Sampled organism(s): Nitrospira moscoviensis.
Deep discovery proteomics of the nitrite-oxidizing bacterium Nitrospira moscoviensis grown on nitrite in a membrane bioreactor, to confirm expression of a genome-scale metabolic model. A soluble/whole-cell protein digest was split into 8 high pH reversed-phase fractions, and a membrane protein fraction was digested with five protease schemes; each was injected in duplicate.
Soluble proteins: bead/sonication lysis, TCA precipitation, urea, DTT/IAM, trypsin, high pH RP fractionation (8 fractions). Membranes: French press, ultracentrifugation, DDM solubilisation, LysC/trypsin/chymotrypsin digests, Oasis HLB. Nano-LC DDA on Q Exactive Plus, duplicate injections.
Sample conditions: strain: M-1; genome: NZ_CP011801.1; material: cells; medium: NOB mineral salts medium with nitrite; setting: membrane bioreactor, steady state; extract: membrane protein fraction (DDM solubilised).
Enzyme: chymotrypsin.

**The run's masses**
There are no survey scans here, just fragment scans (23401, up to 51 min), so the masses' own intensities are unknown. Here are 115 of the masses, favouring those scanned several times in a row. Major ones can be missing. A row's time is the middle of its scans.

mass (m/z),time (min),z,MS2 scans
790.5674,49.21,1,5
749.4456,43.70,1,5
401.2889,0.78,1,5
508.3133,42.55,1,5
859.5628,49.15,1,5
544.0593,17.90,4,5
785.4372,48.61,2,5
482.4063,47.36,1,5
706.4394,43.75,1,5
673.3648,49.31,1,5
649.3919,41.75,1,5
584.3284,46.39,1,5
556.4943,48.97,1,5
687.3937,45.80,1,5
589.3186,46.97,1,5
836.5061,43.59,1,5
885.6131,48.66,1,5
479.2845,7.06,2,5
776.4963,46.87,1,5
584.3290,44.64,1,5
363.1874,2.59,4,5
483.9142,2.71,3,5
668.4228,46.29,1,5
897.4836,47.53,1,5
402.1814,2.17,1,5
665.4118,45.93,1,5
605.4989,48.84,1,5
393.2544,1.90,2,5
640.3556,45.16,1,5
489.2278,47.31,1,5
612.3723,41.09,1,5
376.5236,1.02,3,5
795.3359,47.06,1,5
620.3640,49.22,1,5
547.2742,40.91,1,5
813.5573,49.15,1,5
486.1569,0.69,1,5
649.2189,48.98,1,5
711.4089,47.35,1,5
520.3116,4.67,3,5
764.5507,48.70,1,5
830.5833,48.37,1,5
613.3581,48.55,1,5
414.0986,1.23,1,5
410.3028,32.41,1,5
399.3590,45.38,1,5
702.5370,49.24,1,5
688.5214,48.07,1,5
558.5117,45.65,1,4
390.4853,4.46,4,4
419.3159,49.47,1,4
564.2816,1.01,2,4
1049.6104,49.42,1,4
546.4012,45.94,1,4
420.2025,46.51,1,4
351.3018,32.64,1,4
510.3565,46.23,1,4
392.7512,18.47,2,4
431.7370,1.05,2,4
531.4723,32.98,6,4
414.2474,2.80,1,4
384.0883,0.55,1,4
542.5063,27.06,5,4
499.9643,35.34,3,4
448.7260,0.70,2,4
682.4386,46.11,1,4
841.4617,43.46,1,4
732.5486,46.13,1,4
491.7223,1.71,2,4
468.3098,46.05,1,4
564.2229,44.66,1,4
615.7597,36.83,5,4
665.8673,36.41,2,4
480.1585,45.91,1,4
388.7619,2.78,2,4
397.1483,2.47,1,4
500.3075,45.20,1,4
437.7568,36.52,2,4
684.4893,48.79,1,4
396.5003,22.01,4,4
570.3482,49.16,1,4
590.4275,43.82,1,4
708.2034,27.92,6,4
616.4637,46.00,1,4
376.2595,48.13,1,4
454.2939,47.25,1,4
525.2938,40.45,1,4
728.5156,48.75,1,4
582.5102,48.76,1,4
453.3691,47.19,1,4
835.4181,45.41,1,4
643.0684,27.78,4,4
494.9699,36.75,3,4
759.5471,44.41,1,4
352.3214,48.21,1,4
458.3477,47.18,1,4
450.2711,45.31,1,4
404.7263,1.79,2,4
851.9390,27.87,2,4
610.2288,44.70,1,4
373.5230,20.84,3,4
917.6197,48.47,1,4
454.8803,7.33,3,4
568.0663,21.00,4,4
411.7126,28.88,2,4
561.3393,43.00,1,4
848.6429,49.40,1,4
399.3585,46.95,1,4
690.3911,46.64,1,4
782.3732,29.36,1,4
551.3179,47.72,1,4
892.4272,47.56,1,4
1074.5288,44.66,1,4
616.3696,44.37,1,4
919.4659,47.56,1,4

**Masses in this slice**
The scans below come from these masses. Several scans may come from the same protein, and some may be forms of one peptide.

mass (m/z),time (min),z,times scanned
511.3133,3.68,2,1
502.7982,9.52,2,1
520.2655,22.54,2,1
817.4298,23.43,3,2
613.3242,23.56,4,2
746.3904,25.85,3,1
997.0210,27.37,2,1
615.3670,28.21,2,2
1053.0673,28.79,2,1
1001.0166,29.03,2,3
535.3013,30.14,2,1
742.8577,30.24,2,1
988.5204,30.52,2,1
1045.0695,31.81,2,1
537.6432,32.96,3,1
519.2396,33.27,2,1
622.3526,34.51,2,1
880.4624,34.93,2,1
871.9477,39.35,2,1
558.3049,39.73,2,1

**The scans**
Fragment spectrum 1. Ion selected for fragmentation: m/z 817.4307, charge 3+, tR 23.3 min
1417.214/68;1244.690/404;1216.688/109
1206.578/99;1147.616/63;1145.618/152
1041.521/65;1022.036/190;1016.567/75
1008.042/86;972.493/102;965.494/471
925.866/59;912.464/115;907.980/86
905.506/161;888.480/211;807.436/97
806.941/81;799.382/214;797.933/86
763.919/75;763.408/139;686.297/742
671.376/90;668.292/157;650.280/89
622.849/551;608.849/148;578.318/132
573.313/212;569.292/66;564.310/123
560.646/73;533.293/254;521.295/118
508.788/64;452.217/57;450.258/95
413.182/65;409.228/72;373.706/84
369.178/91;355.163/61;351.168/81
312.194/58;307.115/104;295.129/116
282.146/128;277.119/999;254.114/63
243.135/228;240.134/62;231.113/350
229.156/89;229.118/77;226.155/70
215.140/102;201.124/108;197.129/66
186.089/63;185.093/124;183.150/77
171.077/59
Possible peptides:
* GRVHAGPAAAKEVPPSSTTDLIEF 99%
Assigned peaks:
295.129 y2
1206.578 y11
450.258 b4
521.295 b5
578.318 b6
373.706 b8(2+)
409.228 b9(2+)
888.480 b10
1016.567 b11
508.788 b11(2+)
1145.618 b12
573.313 b12(2+)
1244.690 b13
622.849 b13(2+)
671.376 b14(2+)
763.408 b16(2+)
806.941 b17(2+)
907.980 b19(2+)
965.494 b20(2+)
1022.036 b21(2+)
277.119 y2-H2O
564.310 b12-H2O(2+)
797.933 b17-H2O(2+)
1216.688 a13
185.093 internal PS
197.129 internal VP
201.124 internal EV-CO
215.140 internal IE-CO
229.118 internal EV
240.134 internal PAA
243.135 internal IE
282.146 internal PPS
369.178 internal PPSS
807.436 b17(2+)+i

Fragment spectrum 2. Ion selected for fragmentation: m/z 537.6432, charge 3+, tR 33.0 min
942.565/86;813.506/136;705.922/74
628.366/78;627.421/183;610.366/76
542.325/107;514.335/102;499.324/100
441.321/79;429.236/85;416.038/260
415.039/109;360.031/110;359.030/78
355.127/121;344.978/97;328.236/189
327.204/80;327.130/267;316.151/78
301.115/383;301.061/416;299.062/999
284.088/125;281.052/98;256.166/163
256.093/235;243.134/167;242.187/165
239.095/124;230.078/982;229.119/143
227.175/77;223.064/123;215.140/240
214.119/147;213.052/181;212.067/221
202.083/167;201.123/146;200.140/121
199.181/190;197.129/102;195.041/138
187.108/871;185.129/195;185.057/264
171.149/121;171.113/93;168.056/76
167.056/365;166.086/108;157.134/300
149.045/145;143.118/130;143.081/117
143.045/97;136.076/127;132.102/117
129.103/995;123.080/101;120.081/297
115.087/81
Possible peptides:
* DNAAAIIESVIKAKPA 90%
Assigned peaks:
187.108 y2
514.335 y5
627.421 y6
942.565 y9
230.078 b2
301.115 b3
212.067 b2-H2O
213.052 b2-NH3
284.088 b3-NH3
355.127 b4-NH3
202.083 a2
214.119 internal AAA
256.166 internal AAI
316.151 internal ESV
327.204 internal AAAI
328.236 internal KAK
429.236 internal IESV
441.321 internal IKAK

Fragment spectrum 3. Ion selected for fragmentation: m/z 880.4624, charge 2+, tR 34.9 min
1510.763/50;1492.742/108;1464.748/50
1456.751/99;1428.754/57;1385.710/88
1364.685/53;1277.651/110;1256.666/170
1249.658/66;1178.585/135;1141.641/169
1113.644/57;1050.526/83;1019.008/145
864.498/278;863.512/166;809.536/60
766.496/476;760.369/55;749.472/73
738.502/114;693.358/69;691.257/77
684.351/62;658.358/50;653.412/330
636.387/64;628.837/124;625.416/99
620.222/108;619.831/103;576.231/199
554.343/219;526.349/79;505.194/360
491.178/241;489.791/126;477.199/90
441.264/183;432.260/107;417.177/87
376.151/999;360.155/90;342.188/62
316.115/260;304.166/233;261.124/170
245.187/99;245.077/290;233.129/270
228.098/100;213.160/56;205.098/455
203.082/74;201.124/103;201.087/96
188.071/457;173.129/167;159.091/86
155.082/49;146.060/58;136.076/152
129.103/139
Possible peptides:
* QGRVIVLDPYDEAVW 90%
Assigned peaks:
205.098 y1
304.166 y2
342.188 b3
554.343 b5
653.412 b6
766.496 b7
489.791 b9(2+)
1141.641 b10
1256.666 b11
628.837 b11(2+)
1385.710 b12
693.358 b12(2+)
1456.751 b13
636.387 b6-NH3
749.472 b7-NH3
863.512 b8-H2O
864.498 b8-NH3
432.260 b8-H2O(2+)
619.831 b11-H2O(2+)
684.351 b12-H2O(2+)
526.349 a5
625.416 a6
738.502 a7
1113.644 a10
1428.754 a13
316.115 internal DEA
376.151 internal DPY
491.178 internal DPYD
505.194 internal PYDE
576.231 internal PYDEA
136.076 imm Y
159.091 imm W

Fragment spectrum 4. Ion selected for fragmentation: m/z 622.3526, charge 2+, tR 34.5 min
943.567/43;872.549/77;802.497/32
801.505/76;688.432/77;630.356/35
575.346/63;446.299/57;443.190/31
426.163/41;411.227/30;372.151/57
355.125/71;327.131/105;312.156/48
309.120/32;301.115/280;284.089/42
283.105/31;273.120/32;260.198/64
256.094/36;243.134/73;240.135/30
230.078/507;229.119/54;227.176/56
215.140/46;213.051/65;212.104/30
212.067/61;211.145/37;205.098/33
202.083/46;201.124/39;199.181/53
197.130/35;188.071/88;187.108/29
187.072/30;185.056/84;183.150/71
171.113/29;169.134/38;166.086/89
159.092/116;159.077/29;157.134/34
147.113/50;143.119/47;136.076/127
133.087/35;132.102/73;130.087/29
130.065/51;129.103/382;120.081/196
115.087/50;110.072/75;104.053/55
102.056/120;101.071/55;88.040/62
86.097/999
Compared with scan 2, the neutral mass is about 367.22 Da lighter. The peaks in common include that scan's b2 and b3. Moved by the same mass: that scan's y5 to 147.113 (y1 here), y6 to 260.198 (y2 here), y9 to 575.346 (y5 here).
Possible peptides:
* DNAAAIIESVIK 99%
Assigned peaks:
147.113 y1
260.198 y2
446.299 y4
575.346 y5
688.432 y6
801.505 y7
872.549 y8
230.078 b2
301.115 b3
372.151 b4
443.190 b5
129.103 y1-H2O
130.087 y1-NH3
212.067 b2-H2O
213.051 b2-NH3
283.105 b3-H2O
284.089 b3-NH3
355.125 b4-NH3
426.163 b5-NH3
88.040 a1
202.083 a2
273.120 a3
187.108 internal SV
199.181 internal II-CO
215.140 internal IE-CO
227.176 internal II
243.134 internal IE
86.097 imm L/I
102.056 imm E

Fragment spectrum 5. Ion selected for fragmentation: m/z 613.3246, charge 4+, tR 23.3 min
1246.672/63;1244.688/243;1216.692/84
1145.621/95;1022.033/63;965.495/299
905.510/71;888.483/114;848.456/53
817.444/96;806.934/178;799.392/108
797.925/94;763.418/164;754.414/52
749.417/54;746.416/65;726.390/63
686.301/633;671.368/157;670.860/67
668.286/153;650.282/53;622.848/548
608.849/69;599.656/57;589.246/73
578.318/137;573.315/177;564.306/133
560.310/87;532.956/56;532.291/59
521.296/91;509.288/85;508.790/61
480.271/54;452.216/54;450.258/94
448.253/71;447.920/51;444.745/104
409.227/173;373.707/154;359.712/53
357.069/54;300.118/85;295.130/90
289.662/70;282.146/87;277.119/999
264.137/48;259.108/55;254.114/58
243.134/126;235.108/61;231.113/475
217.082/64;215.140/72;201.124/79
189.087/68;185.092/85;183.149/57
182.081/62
Same neutral mass as scan 1, at another charge and at about the same time. Recurring here: that scan's b12(2+), b13, b13(2+), b16(2+), b17(2+), b20(2+), b21(2+) and y2.
Possible peptides:
* GRVHAGPAAAKEVPPSSTTDLIEF 99%
Assigned peaks:
295.130 y2
450.258 b4
521.296 b5
578.318 b6
289.662 b6(2+)
373.707 b8(2+)
817.444 b9
409.227 b9(2+)
888.483 b10
444.745 b10(2+)
508.790 b11(2+)
1145.621 b12
573.315 b12(2+)
1244.688 b13
622.848 b13(2+)
447.920 b14(3+)
480.271 b15(3+)
763.418 b16(2+)
806.934 b17(2+)
965.495 b20(2+)
1022.033 b21(2+)
277.119 y2-H2O
560.310 b6-H2O
564.306 b12-H2O(2+)
754.414 b16-H2O(2+)
797.925 b17-H2O(2+)
848.456 b18-H2O(2+)
1216.692 a13
185.092 internal PS
189.087 internal ST
215.140 internal IE-CO
217.082 internal TD
243.134 internal IE
264.137 internal PPS-H2O
282.146 internal PPS
589.246 internal PSSTTD
448.253 b14(3+)+i

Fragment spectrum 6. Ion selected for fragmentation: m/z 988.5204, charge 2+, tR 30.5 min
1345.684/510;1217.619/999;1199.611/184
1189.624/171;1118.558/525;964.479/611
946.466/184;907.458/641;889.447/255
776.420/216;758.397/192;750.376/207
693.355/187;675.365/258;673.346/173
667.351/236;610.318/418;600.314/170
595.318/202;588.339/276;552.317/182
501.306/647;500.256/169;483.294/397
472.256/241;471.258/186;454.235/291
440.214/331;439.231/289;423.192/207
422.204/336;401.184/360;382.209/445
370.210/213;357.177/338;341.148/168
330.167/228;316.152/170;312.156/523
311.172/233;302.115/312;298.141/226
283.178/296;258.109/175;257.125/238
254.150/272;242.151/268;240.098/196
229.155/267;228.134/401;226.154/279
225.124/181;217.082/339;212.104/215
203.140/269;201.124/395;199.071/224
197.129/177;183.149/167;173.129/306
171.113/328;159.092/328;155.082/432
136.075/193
Possible peptides:
* KSATISSTMGPGVQLDTVAL 99%
Assigned peaks:
203.140 y2
501.306 b5
588.339 b6
675.365 b7
776.420 b8
907.458 b9
964.479 b10
1118.558 b12
1217.619 b13
1345.684 b14
673.346 b14(2+)
370.210 b4-H2O
483.294 b5-H2O
889.447 b9-H2O
946.466 b10-H2O
1199.611 b13-H2O
600.314 b13-H2O(2+)
1189.624 a13
212.104 internal GPG
254.150 internal PGV
298.141 internal DTV-H2O
311.172 internal GPGV
312.156 internal LDT-H2O
316.152 internal DTV
330.167 internal LDT
357.177 internal QLD
382.209 internal PGVQ
610.318 internal PGVQLD

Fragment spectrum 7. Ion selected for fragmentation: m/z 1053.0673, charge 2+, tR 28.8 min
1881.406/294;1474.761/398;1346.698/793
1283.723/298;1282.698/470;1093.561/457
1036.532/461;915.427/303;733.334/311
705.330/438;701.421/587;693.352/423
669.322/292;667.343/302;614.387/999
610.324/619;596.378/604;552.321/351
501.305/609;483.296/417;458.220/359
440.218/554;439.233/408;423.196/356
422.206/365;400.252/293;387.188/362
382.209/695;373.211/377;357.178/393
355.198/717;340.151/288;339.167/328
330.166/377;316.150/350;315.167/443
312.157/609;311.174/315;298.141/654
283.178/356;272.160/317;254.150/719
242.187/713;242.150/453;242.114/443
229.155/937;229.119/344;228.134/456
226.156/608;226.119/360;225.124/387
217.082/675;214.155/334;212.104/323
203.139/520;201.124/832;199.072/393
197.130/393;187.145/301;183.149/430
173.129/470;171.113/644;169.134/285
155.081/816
Compared with scan 6, the neutral mass is about 129.09 Da heavier. Shared peaks include scan 6's y2. Shifted by that mass: that scan's b9 to 1036.532 (b10 here), b10 to 1093.561 (b11 here), b13 to 1346.698 (b14 here), b14 to 1474.761 (b15 here).
Possible peptides:
* LKSATISSTM(+15.99)GPGVQLDTVAL 99%
Assigned peaks:
203.139 y2
242.187 b2
400.252 b4
501.305 b5
614.387 b6
701.421 b7
1036.532 b10
1093.561 b11
1346.698 b14
1474.761 b15
483.296 b5-H2O
596.378 b6-H2O
1282.698 b14-CH4SO
212.104 internal GPG
254.150 internal PGV
272.160 internal TVA
298.141 internal DTV-H2O
311.174 internal GPGV
312.157 internal LDT-H2O
316.150 internal DTV
330.166 internal LDT
357.178 internal QLD
373.211 internal SATI
382.209 internal PGVQ
387.188 internal DTVA
610.324 internal PGVQLD

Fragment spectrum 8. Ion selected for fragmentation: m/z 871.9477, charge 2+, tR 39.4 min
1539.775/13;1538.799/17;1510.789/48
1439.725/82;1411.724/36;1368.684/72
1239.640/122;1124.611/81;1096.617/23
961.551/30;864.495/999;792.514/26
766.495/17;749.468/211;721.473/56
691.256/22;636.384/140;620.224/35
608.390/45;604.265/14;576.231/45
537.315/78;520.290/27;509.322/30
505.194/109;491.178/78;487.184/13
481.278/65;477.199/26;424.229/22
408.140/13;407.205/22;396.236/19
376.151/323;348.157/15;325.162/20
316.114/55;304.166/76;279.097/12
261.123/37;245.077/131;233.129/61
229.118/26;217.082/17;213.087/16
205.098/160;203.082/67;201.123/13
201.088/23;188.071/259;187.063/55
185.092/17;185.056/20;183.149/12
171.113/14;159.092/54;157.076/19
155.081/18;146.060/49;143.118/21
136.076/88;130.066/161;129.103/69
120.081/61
Against scan 3, this peptide measures about 17.03 Da lighter. Shared peaks include that scan's y1 and y2. Shifted by that mass, divided by the ion's charge: that scan's b3 to 325.162, b5 to 537.315, b6 to 636.384, b7 to 749.468, b9(2+) to 481.278.
Possible peptides:
* (-17.03)-QGRVIVLDPYDEAVW 99%
Assigned peaks:
205.098 y1
304.166 y2
325.162 b3
424.229 b4
537.315 b5
636.384 b6
749.468 b7
864.495 b8
961.551 b9
481.278 b9(2+)
1124.611 b10
1239.640 b11
1368.684 b12
1439.725 b13
1538.799 b14
407.205 b4-NH3
520.290 b5-NH3
396.236 a4
509.322 a5
608.390 a6
721.473 a7
1096.617 a10
1411.724 a13
1510.789 a14
143.118 internal AV-CO
171.113 internal AV
185.092 internal DP-CO
201.088 internal EA
201.123 internal LD-CO
213.087 internal DP
217.082 internal DE-CO
229.118 internal LD
233.129 internal PY-CO
245.077 internal DE
261.123 internal PY
279.097 internal YD
316.114 internal DEA
376.151 internal DPY
408.140 internal YDE
491.178 internal DPYD
505.194 internal PYDE
576.231 internal PYDEA
136.076 imm Y
159.092 imm W

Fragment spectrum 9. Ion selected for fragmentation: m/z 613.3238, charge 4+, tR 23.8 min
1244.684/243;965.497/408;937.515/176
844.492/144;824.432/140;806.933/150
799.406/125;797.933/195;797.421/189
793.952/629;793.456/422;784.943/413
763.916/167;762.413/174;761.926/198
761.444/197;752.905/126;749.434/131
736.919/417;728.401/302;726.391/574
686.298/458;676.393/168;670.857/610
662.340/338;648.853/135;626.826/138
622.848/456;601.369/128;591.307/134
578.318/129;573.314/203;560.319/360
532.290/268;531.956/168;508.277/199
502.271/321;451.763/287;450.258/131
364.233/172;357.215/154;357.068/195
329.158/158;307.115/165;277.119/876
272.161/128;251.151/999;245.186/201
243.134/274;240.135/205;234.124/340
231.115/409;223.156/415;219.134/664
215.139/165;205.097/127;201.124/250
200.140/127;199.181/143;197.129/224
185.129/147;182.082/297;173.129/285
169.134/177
The same precursor as scan 5 and at about the same time. Shared peaks include that scan's b4, b6, b12(2+), b13, b13(2+), b17(2+) and b20(2+).
Possible peptides:
* GRVHAGPAAAKEVPPSSTTDLIEF 90%
Assigned peaks:
450.258 b4
578.318 b6
573.314 b12(2+)
1244.684 b13
622.848 b13(2+)
806.933 b17(2+)
965.497 b20(2+)
277.119 y2-H2O
728.401 b8-H2O
797.933 b17-H2O(2+)

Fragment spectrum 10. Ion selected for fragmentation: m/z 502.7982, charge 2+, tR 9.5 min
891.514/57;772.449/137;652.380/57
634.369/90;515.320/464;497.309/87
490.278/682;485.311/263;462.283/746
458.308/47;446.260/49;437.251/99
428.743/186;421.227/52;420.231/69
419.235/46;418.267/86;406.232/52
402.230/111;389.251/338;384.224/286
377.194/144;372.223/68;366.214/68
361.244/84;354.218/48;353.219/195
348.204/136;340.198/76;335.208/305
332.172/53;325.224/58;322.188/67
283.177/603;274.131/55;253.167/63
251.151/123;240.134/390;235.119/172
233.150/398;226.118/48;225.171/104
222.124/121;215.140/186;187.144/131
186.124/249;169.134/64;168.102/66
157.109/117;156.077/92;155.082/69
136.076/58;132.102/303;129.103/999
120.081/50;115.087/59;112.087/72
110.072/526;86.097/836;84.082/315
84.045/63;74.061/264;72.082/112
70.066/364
Possible peptides:
* (-17.03)-QKIHPGKTL 99%
Assigned peaks:
132.102 y1
233.150 y2
361.244 y3
418.267 y4
515.320 y5
652.380 y6
240.134 b2
353.219 b3
490.278 b4
772.449 b7
437.251 b8(2+)
215.140 y2-H2O
497.309 y5-H2O
634.369 y6-H2O
222.124 b2-H2O
335.208 b3-H2O
428.743 b8-NH3(2+)
84.045 a1
325.224 a3
462.283 a4
155.082 internal PG
186.124 internal GK
235.119 internal HP
251.151 internal IH
283.177 internal PGK
348.204 internal IHP
384.224 internal PGKT
70.066 imm P
74.061 imm T
84.082 imm K-NH3
86.097 imm L/I
110.072 imm H

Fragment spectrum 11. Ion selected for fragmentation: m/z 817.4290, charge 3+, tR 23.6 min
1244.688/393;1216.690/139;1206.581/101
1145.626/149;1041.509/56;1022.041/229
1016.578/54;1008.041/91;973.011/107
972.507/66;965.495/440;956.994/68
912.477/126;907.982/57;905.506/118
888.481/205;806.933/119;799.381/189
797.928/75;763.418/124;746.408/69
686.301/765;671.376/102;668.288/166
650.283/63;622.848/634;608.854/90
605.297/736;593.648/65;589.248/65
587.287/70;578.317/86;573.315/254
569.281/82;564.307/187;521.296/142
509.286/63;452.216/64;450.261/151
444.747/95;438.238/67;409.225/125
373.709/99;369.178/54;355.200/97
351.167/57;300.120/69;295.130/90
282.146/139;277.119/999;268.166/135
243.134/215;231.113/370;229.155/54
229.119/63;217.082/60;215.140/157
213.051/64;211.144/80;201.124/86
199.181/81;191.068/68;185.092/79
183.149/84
Same neutral mass as scan 9, at another charge and at about the same time. Shared peaks include that scan's b4, b6, b12(2+), b13, b13(2+), b17(2+) and b20(2+).
Possible peptides:
* GRVHAGPAAAKEVPPSSTTDLIEF 99%
Assigned peaks:
295.130 y2
1206.581 y11
450.261 b4
521.296 b5
578.317 b6
746.408 b8
373.709 b8(2+)
409.225 b9(2+)
888.481 b10
444.747 b10(2+)
1016.578 b11
1145.626 b12
573.315 b12(2+)
1244.688 b13
622.848 b13(2+)
671.376 b14(2+)
763.418 b16(2+)
806.933 b17(2+)
907.982 b19(2+)
965.495 b20(2+)
1022.041 b21(2+)
277.119 y2-H2O
564.307 b12-H2O(2+)
797.928 b17-H2O(2+)
1216.690 a13
185.092 internal PS
201.124 internal EV-CO
215.140 internal IE-CO
217.082 internal TD
229.119 internal EV
243.134 internal IE
282.146 internal PPS
369.178 internal PPSS
589.248 internal PSSTTD

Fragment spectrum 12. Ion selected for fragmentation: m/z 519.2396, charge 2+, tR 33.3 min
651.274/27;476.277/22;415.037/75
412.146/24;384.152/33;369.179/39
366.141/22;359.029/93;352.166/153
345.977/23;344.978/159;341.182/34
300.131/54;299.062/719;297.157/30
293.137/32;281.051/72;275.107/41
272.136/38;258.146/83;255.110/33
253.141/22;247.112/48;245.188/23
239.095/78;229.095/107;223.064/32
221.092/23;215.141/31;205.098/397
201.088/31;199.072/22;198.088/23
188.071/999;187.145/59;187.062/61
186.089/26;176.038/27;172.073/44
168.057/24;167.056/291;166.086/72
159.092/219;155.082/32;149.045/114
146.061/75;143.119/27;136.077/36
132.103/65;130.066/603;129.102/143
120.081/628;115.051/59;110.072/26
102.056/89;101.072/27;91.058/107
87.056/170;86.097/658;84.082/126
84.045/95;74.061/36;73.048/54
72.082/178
Possible peptides:
* GGNAESGLFW 60%
Assigned peaks:
205.098 y1
352.166 y2
115.051 b2
229.095 b3
300.131 b4
412.146 b5-NH3
87.056 a2
272.136 a4
258.146 internal SGL
84.045 imm E-H2O
86.097 imm L/I
102.056 imm E
120.081 imm F
159.092 imm W

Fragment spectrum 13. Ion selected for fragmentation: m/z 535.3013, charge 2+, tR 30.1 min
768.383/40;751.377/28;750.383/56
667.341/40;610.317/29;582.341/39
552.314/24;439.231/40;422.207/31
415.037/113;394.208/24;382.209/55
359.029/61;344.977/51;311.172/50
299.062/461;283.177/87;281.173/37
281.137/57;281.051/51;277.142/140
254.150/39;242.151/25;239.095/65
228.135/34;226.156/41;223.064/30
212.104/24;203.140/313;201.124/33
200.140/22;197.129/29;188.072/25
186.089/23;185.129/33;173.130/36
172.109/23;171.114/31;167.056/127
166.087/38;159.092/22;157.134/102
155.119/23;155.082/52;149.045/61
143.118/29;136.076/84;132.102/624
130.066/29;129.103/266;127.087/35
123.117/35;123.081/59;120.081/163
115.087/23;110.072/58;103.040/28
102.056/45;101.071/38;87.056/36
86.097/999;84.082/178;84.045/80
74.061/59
Compared with scan 7, this peptide measures about 1035.53 Da lighter. Recurring here: that scan's y2. Shifted by that mass: scan 7's b14 to 311.172 (b4 here), b15 to 439.231 (b5 here).
Possible peptides:
* GPGVQLDTVAL 99%
Assigned peaks:
132.102 y1
203.140 y2
155.082 b2
212.104 b3
311.172 b4
439.231 b5
552.314 b6
667.341 b7
768.383 b8
185.129 y2-H2O
422.207 b5-NH3
750.383 b8-H2O
127.087 a2
283.177 a4
143.118 internal VA-CO
171.114 internal VA
173.130 internal TV-CO
200.140 internal VQ-CO
201.124 internal TV
228.135 internal VQ
242.151 internal QL
254.150 internal PGV
382.209 internal PGVQ
610.317 internal PGVQLD
74.061 imm T
84.045 imm Q-NH3
86.097 imm L/I
101.071 imm Q

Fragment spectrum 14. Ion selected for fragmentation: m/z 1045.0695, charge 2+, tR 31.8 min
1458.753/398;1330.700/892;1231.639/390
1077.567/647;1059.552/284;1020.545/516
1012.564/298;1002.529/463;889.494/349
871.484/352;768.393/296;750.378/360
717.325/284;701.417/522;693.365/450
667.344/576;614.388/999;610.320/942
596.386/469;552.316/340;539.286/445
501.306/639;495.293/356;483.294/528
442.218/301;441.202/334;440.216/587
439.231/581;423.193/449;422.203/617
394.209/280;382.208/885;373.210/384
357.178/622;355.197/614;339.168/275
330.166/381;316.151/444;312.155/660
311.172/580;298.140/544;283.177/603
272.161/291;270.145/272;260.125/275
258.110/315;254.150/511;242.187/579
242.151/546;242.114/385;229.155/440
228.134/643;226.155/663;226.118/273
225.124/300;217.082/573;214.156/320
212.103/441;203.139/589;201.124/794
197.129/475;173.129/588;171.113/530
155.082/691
Compared with scan 7, this peptide measures about 16.00 Da lighter. The peaks in common include scan 7's b2, b5, b6, b7 and y2. Moved by the same mass: scan 7's b10 to 1020.545, b11 to 1077.567, b14 to 1330.700, b15 to 1458.753.
Possible peptides:
* LKSATISSTMGPGVQLDTVAL 99%
Assigned peaks:
203.139 y2
1012.564 y10
242.187 b2
501.306 b5
614.388 b6
701.417 b7
889.494 b9
1020.545 b10
1077.567 b11
539.286 b11(2+)
1231.639 b13
1330.700 b14
1458.753 b15
483.294 b5-H2O
596.386 b6-H2O
871.484 b9-H2O
1002.529 b10-H2O
1059.552 b11-H2O
212.103 internal GPG
242.114 internal SAT-H2O
254.150 internal PGV
260.125 internal SAT
272.161 internal TVA
298.140 internal DTV-H2O
311.172 internal GPGV
312.155 internal LDT-H2O
316.151 internal DTV
330.166 internal LDT
357.178 internal QLD
373.210 internal SATI
382.208 internal PGVQ
495.293 internal PGVQL
610.320 internal PGVQLD

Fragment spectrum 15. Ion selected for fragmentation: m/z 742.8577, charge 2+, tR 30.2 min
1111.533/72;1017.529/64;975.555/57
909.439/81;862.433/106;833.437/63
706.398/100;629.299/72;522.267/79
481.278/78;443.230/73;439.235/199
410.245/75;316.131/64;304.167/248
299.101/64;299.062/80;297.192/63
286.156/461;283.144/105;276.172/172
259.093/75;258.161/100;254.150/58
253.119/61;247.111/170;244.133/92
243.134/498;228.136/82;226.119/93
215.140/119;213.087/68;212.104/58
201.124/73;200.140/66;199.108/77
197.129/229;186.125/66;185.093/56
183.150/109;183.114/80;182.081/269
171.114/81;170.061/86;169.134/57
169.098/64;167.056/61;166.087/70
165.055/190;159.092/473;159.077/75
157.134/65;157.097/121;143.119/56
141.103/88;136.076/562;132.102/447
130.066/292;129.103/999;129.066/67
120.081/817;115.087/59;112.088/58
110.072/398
Possible peptides: no peptide assigned

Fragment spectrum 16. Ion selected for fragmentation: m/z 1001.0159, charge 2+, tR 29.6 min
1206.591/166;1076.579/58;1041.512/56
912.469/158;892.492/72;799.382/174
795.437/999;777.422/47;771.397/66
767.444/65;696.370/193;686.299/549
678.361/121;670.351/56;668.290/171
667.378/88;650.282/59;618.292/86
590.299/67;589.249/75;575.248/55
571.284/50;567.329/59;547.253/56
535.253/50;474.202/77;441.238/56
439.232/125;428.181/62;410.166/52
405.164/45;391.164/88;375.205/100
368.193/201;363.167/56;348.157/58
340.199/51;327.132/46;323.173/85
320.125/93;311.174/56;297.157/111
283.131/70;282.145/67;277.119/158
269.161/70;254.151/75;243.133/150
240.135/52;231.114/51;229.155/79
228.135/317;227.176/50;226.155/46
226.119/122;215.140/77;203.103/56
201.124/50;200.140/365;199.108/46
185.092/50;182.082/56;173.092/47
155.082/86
Against scan 11, the neutral mass is about 449.25 Da lighter. The peaks in common include scan 11's y11. Shifted by that mass: scan 11's b8 to 297.157 (b4 here), b10 to 439.232 (b6 here), b11 to 567.329 (b7 here), b12 to 696.370 (b8 here), b13 to 795.437 (b9 here).
Possible peptides:
* AGPAAAKEVPPSSTTDLIEF 90%
Assigned peaks:
1206.591 y11
226.119 b3
297.157 b4
368.193 b5
439.232 b6
567.329 b7
696.370 b8
795.437 b9
892.492 b10
1076.579 b12
277.119 y2-H2O
678.361 b8-H2O
777.422 b9-H2O
269.161 a4
340.199 a5
767.444 a9
240.135 internal PAA
282.145 internal PPS
311.174 internal PAAA
405.164 internal STTD
589.249 internal PSSTTD

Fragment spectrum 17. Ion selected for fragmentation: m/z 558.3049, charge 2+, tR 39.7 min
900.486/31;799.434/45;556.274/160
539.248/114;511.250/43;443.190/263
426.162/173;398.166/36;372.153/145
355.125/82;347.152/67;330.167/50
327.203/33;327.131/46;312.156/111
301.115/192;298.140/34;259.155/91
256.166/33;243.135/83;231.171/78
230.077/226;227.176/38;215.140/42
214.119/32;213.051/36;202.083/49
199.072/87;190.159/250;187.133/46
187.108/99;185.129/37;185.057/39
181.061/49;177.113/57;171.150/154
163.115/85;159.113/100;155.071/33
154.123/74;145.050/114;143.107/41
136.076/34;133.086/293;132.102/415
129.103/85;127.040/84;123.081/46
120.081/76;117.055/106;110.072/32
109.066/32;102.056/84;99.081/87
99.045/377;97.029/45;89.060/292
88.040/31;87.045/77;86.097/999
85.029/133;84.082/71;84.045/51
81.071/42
Compared with scan 4, the neutral mass is about 128.10 Da lighter. The peaks in common include that scan's b2, b3, b4 and b5. Moved by the same mass: that scan's y2 to 132.102 (y1 here).
Possible peptides:
* DNAAAIIESVI 98%
Assigned peaks:
132.102 y1
231.171 y2
230.077 b2
301.115 b3
372.153 b4
443.190 b5
556.274 b6
213.051 b2-NH3
355.125 b4-NH3
426.162 b5-NH3
539.248 b6-NH3
88.040 a1
202.083 a2
159.113 internal SV-CO
185.129 internal AI
187.108 internal SV
214.119 internal AAA
215.140 internal IE-CO
227.176 internal II
243.135 internal IE
256.166 internal AAI
312.156 internal IES-H2O
327.203 internal AAAI
330.167 internal IES
84.045 imm E-H2O
86.097 imm L/I
102.056 imm E

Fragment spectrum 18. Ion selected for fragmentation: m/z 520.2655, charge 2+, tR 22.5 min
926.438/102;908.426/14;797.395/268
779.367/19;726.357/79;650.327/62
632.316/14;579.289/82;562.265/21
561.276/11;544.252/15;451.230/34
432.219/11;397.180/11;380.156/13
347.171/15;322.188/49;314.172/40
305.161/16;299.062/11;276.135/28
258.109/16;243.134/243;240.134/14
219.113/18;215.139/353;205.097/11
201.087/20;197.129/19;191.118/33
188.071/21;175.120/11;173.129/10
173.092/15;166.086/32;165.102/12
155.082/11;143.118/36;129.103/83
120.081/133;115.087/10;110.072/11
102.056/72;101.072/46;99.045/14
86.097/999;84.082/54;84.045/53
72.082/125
Possible peptides:
* IEAFQERF 99%
Assigned peaks:
166.086 y1
322.188 y2
451.230 y3
579.289 y4
726.357 y5
797.395 y6
926.438 y7
243.134 b2
314.172 b3
305.161 y2-NH3
561.276 y4-H2O
562.265 y4-NH3
908.426 y7-H2O
215.139 a2
173.092 internal EA-CO
191.118 internal AF-CO
201.087 internal EA
219.113 internal AF
258.109 internal QE
276.135 internal FQ
347.171 internal AFQ
84.045 imm E-H2O
86.097 imm L/I
101.072 imm Q
102.056 imm E
120.081 imm F

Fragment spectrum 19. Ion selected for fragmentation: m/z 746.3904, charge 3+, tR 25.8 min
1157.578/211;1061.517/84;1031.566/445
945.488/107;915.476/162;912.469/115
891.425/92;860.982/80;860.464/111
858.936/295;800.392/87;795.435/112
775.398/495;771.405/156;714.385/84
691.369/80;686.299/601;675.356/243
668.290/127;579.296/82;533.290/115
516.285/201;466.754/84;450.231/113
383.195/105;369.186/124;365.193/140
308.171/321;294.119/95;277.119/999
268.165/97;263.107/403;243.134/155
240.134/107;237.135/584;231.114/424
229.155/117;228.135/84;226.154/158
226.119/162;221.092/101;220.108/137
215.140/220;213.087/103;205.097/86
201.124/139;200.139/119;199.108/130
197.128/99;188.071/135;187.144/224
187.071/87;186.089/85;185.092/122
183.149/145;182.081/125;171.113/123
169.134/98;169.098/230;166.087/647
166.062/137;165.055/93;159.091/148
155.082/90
Against scan 11, this peptide measures about 213.12 Da lighter. Moved by the same mass, divided by the ion's charge: scan 11's b5 to 308.171 (b3 here), b6 to 365.193 (b4 here), b8 to 533.290 (b6 here), b10 to 675.356 (b8 here), b12(2+) to 466.754 (b10(2+) here).
Possible peptides:
* VHAGPAAAKEVPPSSTTDLIEF 90%
Assigned peaks:
166.087 y1
237.135 b2
308.171 b3
365.193 b4
533.290 b6
675.356 b8
466.754 b10(2+)
1031.566 b11
516.285 b11(2+)
858.936 b18(2+)
915.476 b19(2+)
277.119 y2-H2O
691.369 b15-H2O(2+)
226.119 internal AGP
240.134 internal PAA

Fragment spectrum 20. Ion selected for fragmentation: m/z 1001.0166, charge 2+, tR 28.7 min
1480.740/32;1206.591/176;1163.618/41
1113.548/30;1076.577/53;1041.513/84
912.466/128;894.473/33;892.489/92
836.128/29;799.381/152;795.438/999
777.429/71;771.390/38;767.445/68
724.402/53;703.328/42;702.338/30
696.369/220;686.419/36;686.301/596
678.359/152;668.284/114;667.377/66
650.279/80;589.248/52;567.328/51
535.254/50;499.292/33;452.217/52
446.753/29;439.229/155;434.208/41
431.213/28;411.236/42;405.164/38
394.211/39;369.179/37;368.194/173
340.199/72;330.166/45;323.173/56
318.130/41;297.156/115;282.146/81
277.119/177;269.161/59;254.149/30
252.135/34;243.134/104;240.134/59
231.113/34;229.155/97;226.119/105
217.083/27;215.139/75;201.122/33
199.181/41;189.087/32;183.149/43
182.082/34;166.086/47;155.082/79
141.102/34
The same precursor as scan 16. Recurring here: scan 16's b5, b6, b7, b8, b9, b10, b12 and y11.
Possible peptides:
* AGPAAAKEVPPSSTTDLIEF 99%
Assigned peaks:
166.086 y1
1206.591 y11
226.119 b3
297.156 b4
368.194 b5
439.229 b6
567.328 b7
696.369 b8
795.438 b9
892.489 b10
446.753 b10(2+)
1076.577 b12
1163.618 b13
1480.740 b16
277.119 y2-H2O
678.359 b8-H2O
777.429 b9-H2O
269.161 a4
340.199 a5
411.236 a6
767.445 a9
155.082 internal GP
189.087 internal ST
215.139 internal IE-CO
217.083 internal TD
240.134 internal PAA
243.134 internal IE
282.146 internal PPS
318.130 internal TTD
330.166 internal TDL
369.179 internal PPSS
405.164 internal STTD
431.213 internal TTDL
589.248 internal PSSTTD

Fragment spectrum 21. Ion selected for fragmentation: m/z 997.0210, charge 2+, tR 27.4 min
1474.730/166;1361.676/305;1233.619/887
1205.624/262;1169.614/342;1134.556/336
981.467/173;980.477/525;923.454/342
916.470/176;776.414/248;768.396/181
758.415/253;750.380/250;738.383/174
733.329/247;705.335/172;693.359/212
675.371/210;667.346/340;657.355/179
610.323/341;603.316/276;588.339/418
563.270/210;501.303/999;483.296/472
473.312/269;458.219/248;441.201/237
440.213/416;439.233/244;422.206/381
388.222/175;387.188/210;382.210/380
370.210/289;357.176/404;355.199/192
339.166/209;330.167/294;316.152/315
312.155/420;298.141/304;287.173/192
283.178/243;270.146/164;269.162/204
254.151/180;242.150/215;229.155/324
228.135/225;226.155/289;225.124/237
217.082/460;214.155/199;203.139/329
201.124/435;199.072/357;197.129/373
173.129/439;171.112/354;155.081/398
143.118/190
Possible peptides:
* KSATISSTM(+15.99)GPGVQLDTVAL at M+1 99%
Assigned peaks:
203.139 y2
287.173 b3
388.222 b4
501.303 b5
588.339 b6
675.371 b7
776.414 b8
923.454 b9
980.477 b10
1134.556 b12
1233.619 b13
1361.676 b14
269.162 b3-H2O
270.146 b3-NH3
370.210 b4-H2O
483.296 b5-H2O
657.355 b7-H2O
758.415 b8-H2O
1169.614 b13-CH4SO
473.312 a5
1205.624 a13
254.151 internal PGV
298.141 internal DTV-H2O
312.155 internal LDT-H2O
316.152 internal DTV
330.167 internal LDT
357.176 internal QLD
382.210 internal PGVQ
387.188 internal DTVA
610.323 internal PGVQLD

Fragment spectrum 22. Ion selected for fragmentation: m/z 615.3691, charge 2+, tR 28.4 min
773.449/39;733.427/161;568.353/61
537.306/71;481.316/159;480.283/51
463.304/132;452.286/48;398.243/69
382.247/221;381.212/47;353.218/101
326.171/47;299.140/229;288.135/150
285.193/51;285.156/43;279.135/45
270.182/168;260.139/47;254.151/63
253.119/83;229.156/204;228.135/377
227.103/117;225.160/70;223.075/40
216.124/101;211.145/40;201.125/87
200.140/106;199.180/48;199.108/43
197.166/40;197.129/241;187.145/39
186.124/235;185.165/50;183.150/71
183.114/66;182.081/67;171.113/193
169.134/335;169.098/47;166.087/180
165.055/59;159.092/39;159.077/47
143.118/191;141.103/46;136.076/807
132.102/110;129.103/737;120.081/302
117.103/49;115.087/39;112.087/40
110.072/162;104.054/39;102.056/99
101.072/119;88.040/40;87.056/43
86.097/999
Possible peptides:
* GIVQVPVGKVSF 95%
Assigned peaks:
166.087 y1
253.119 y2
480.283 y4
537.306 y5
733.427 y7
171.113 b2
270.182 b3
398.243 b4
381.212 b4-NH3
143.118 a2
254.151 internal PVG
285.193 internal VGK
353.218 internal VPVG
382.247 internal PVGK
481.316 internal PVGKV
86.097 imm L/I
101.072 imm Q
120.081 imm F

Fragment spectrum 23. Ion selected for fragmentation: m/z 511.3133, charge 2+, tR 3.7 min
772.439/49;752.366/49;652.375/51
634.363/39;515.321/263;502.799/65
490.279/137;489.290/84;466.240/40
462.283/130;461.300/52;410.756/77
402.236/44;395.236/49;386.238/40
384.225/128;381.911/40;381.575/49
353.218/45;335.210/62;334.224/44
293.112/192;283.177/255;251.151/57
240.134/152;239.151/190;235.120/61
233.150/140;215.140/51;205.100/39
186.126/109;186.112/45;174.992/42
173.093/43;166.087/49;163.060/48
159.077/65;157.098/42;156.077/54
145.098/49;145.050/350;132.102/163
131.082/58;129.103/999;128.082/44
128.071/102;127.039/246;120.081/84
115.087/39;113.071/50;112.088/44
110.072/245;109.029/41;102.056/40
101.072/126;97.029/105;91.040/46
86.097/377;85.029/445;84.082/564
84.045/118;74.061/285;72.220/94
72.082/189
Compared with scan 10, the neutral mass is about 17.03 Da heavier. Shared peaks include that scan's y1, y2, y5 and y6.
Possible peptides:
* QKIHPGKTL 99%
Assigned peaks:
132.102 y1
233.150 y2
515.321 y5
652.375 y6
395.236 b7(2+)
215.140 y2-H2O
634.363 y6-H2O
239.151 b2-H2O
240.134 b2-NH3
353.218 b3-NH3
489.290 b4-H2O
490.279 b4-NH3
772.439 b7-NH3
386.238 b7-H2O(2+)
101.072 a1
502.799 prec-NH3(2+)
283.177 internal PGK
384.225 internal PGKT
74.061 imm T
84.045 imm Q-NH3
84.082 imm K-NH3
86.097 imm L/I
110.072 imm H

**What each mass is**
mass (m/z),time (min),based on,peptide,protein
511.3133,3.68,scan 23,QKIHPGKTL,Uncharacterized protein (A0A0K2GIZ3)
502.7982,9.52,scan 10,(-17.03)-QKIHPGKTL,Uncharacterized protein (A0A0K2GIZ3)
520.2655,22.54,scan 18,IEAFQERF,Uncharacterized protein (A0A0K2GIZ3)
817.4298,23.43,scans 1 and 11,GRVHAGPAAAKEVPPSSTTDLIEF,Uncharacterized protein (A0A0K2GIZ3)
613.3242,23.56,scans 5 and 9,GRVHAGPAAAKEVPPSSTTDLIEF,Uncharacterized protein (A0A0K2GIZ3)
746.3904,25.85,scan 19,VHAGPAAAKEVPPSSTTDLIEF,Uncharacterized protein (A0A0K2GIZ3)
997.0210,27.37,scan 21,KSATISSTM(+15.99)GPGVQLDTVAL at M+1,rplA
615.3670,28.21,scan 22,GIVQVPVGKVSF,rplA
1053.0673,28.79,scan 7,LKSATISSTM(+15.99)GPGVQLDTVAL,rplA
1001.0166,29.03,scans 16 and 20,AGPAAAKEVPPSSTTDLIEF,Uncharacterized protein (A0A0K2GIZ3)
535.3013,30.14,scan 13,GPGVQLDTVAL,rplA
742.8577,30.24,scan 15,unassigned,-
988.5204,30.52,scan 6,KSATISSTMGPGVQLDTVAL,rplA
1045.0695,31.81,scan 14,LKSATISSTMGPGVQLDTVAL,rplA
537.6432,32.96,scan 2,DNAAAIIESVIKAKPA,rplA
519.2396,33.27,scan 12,GGNAESGLFW (uncertain),"Uncharacterized protein (A0A0K2GIZ3), if the peptide is right"
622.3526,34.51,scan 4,DNAAAIIESVIK,rplA
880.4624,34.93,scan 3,QGRVIVLDPYDEAVW,Uncharacterized protein (A0A0K2GIZ3)
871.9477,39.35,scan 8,(-17.03)-QGRVIVLDPYDEAVW,Uncharacterized protein (A0A0K2GIZ3)
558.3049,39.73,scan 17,DNAAAIIESVI,rplA

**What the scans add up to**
- Scans 1, 3, 5, 8, 9, 10, 11, 16, 18, 19, 20 and 23: 6 peptides of Uncharacterized protein (NITMOv2_4475, A0A0K2GIZ3). These scans cover residues 27-34, 46-60, 77-85 and 101-124 of its 218 residues. Scan 12 may belong here too.
- Scans 2, 4, 6, 7, 13, 14, 17, 21 and 22: 7 peptides of Large ribosomal subunit protein uL1 (rplA, A0A0K2G9K8). These scans cover residues 165-176, 183-198 and 205-225 of its 230 residues.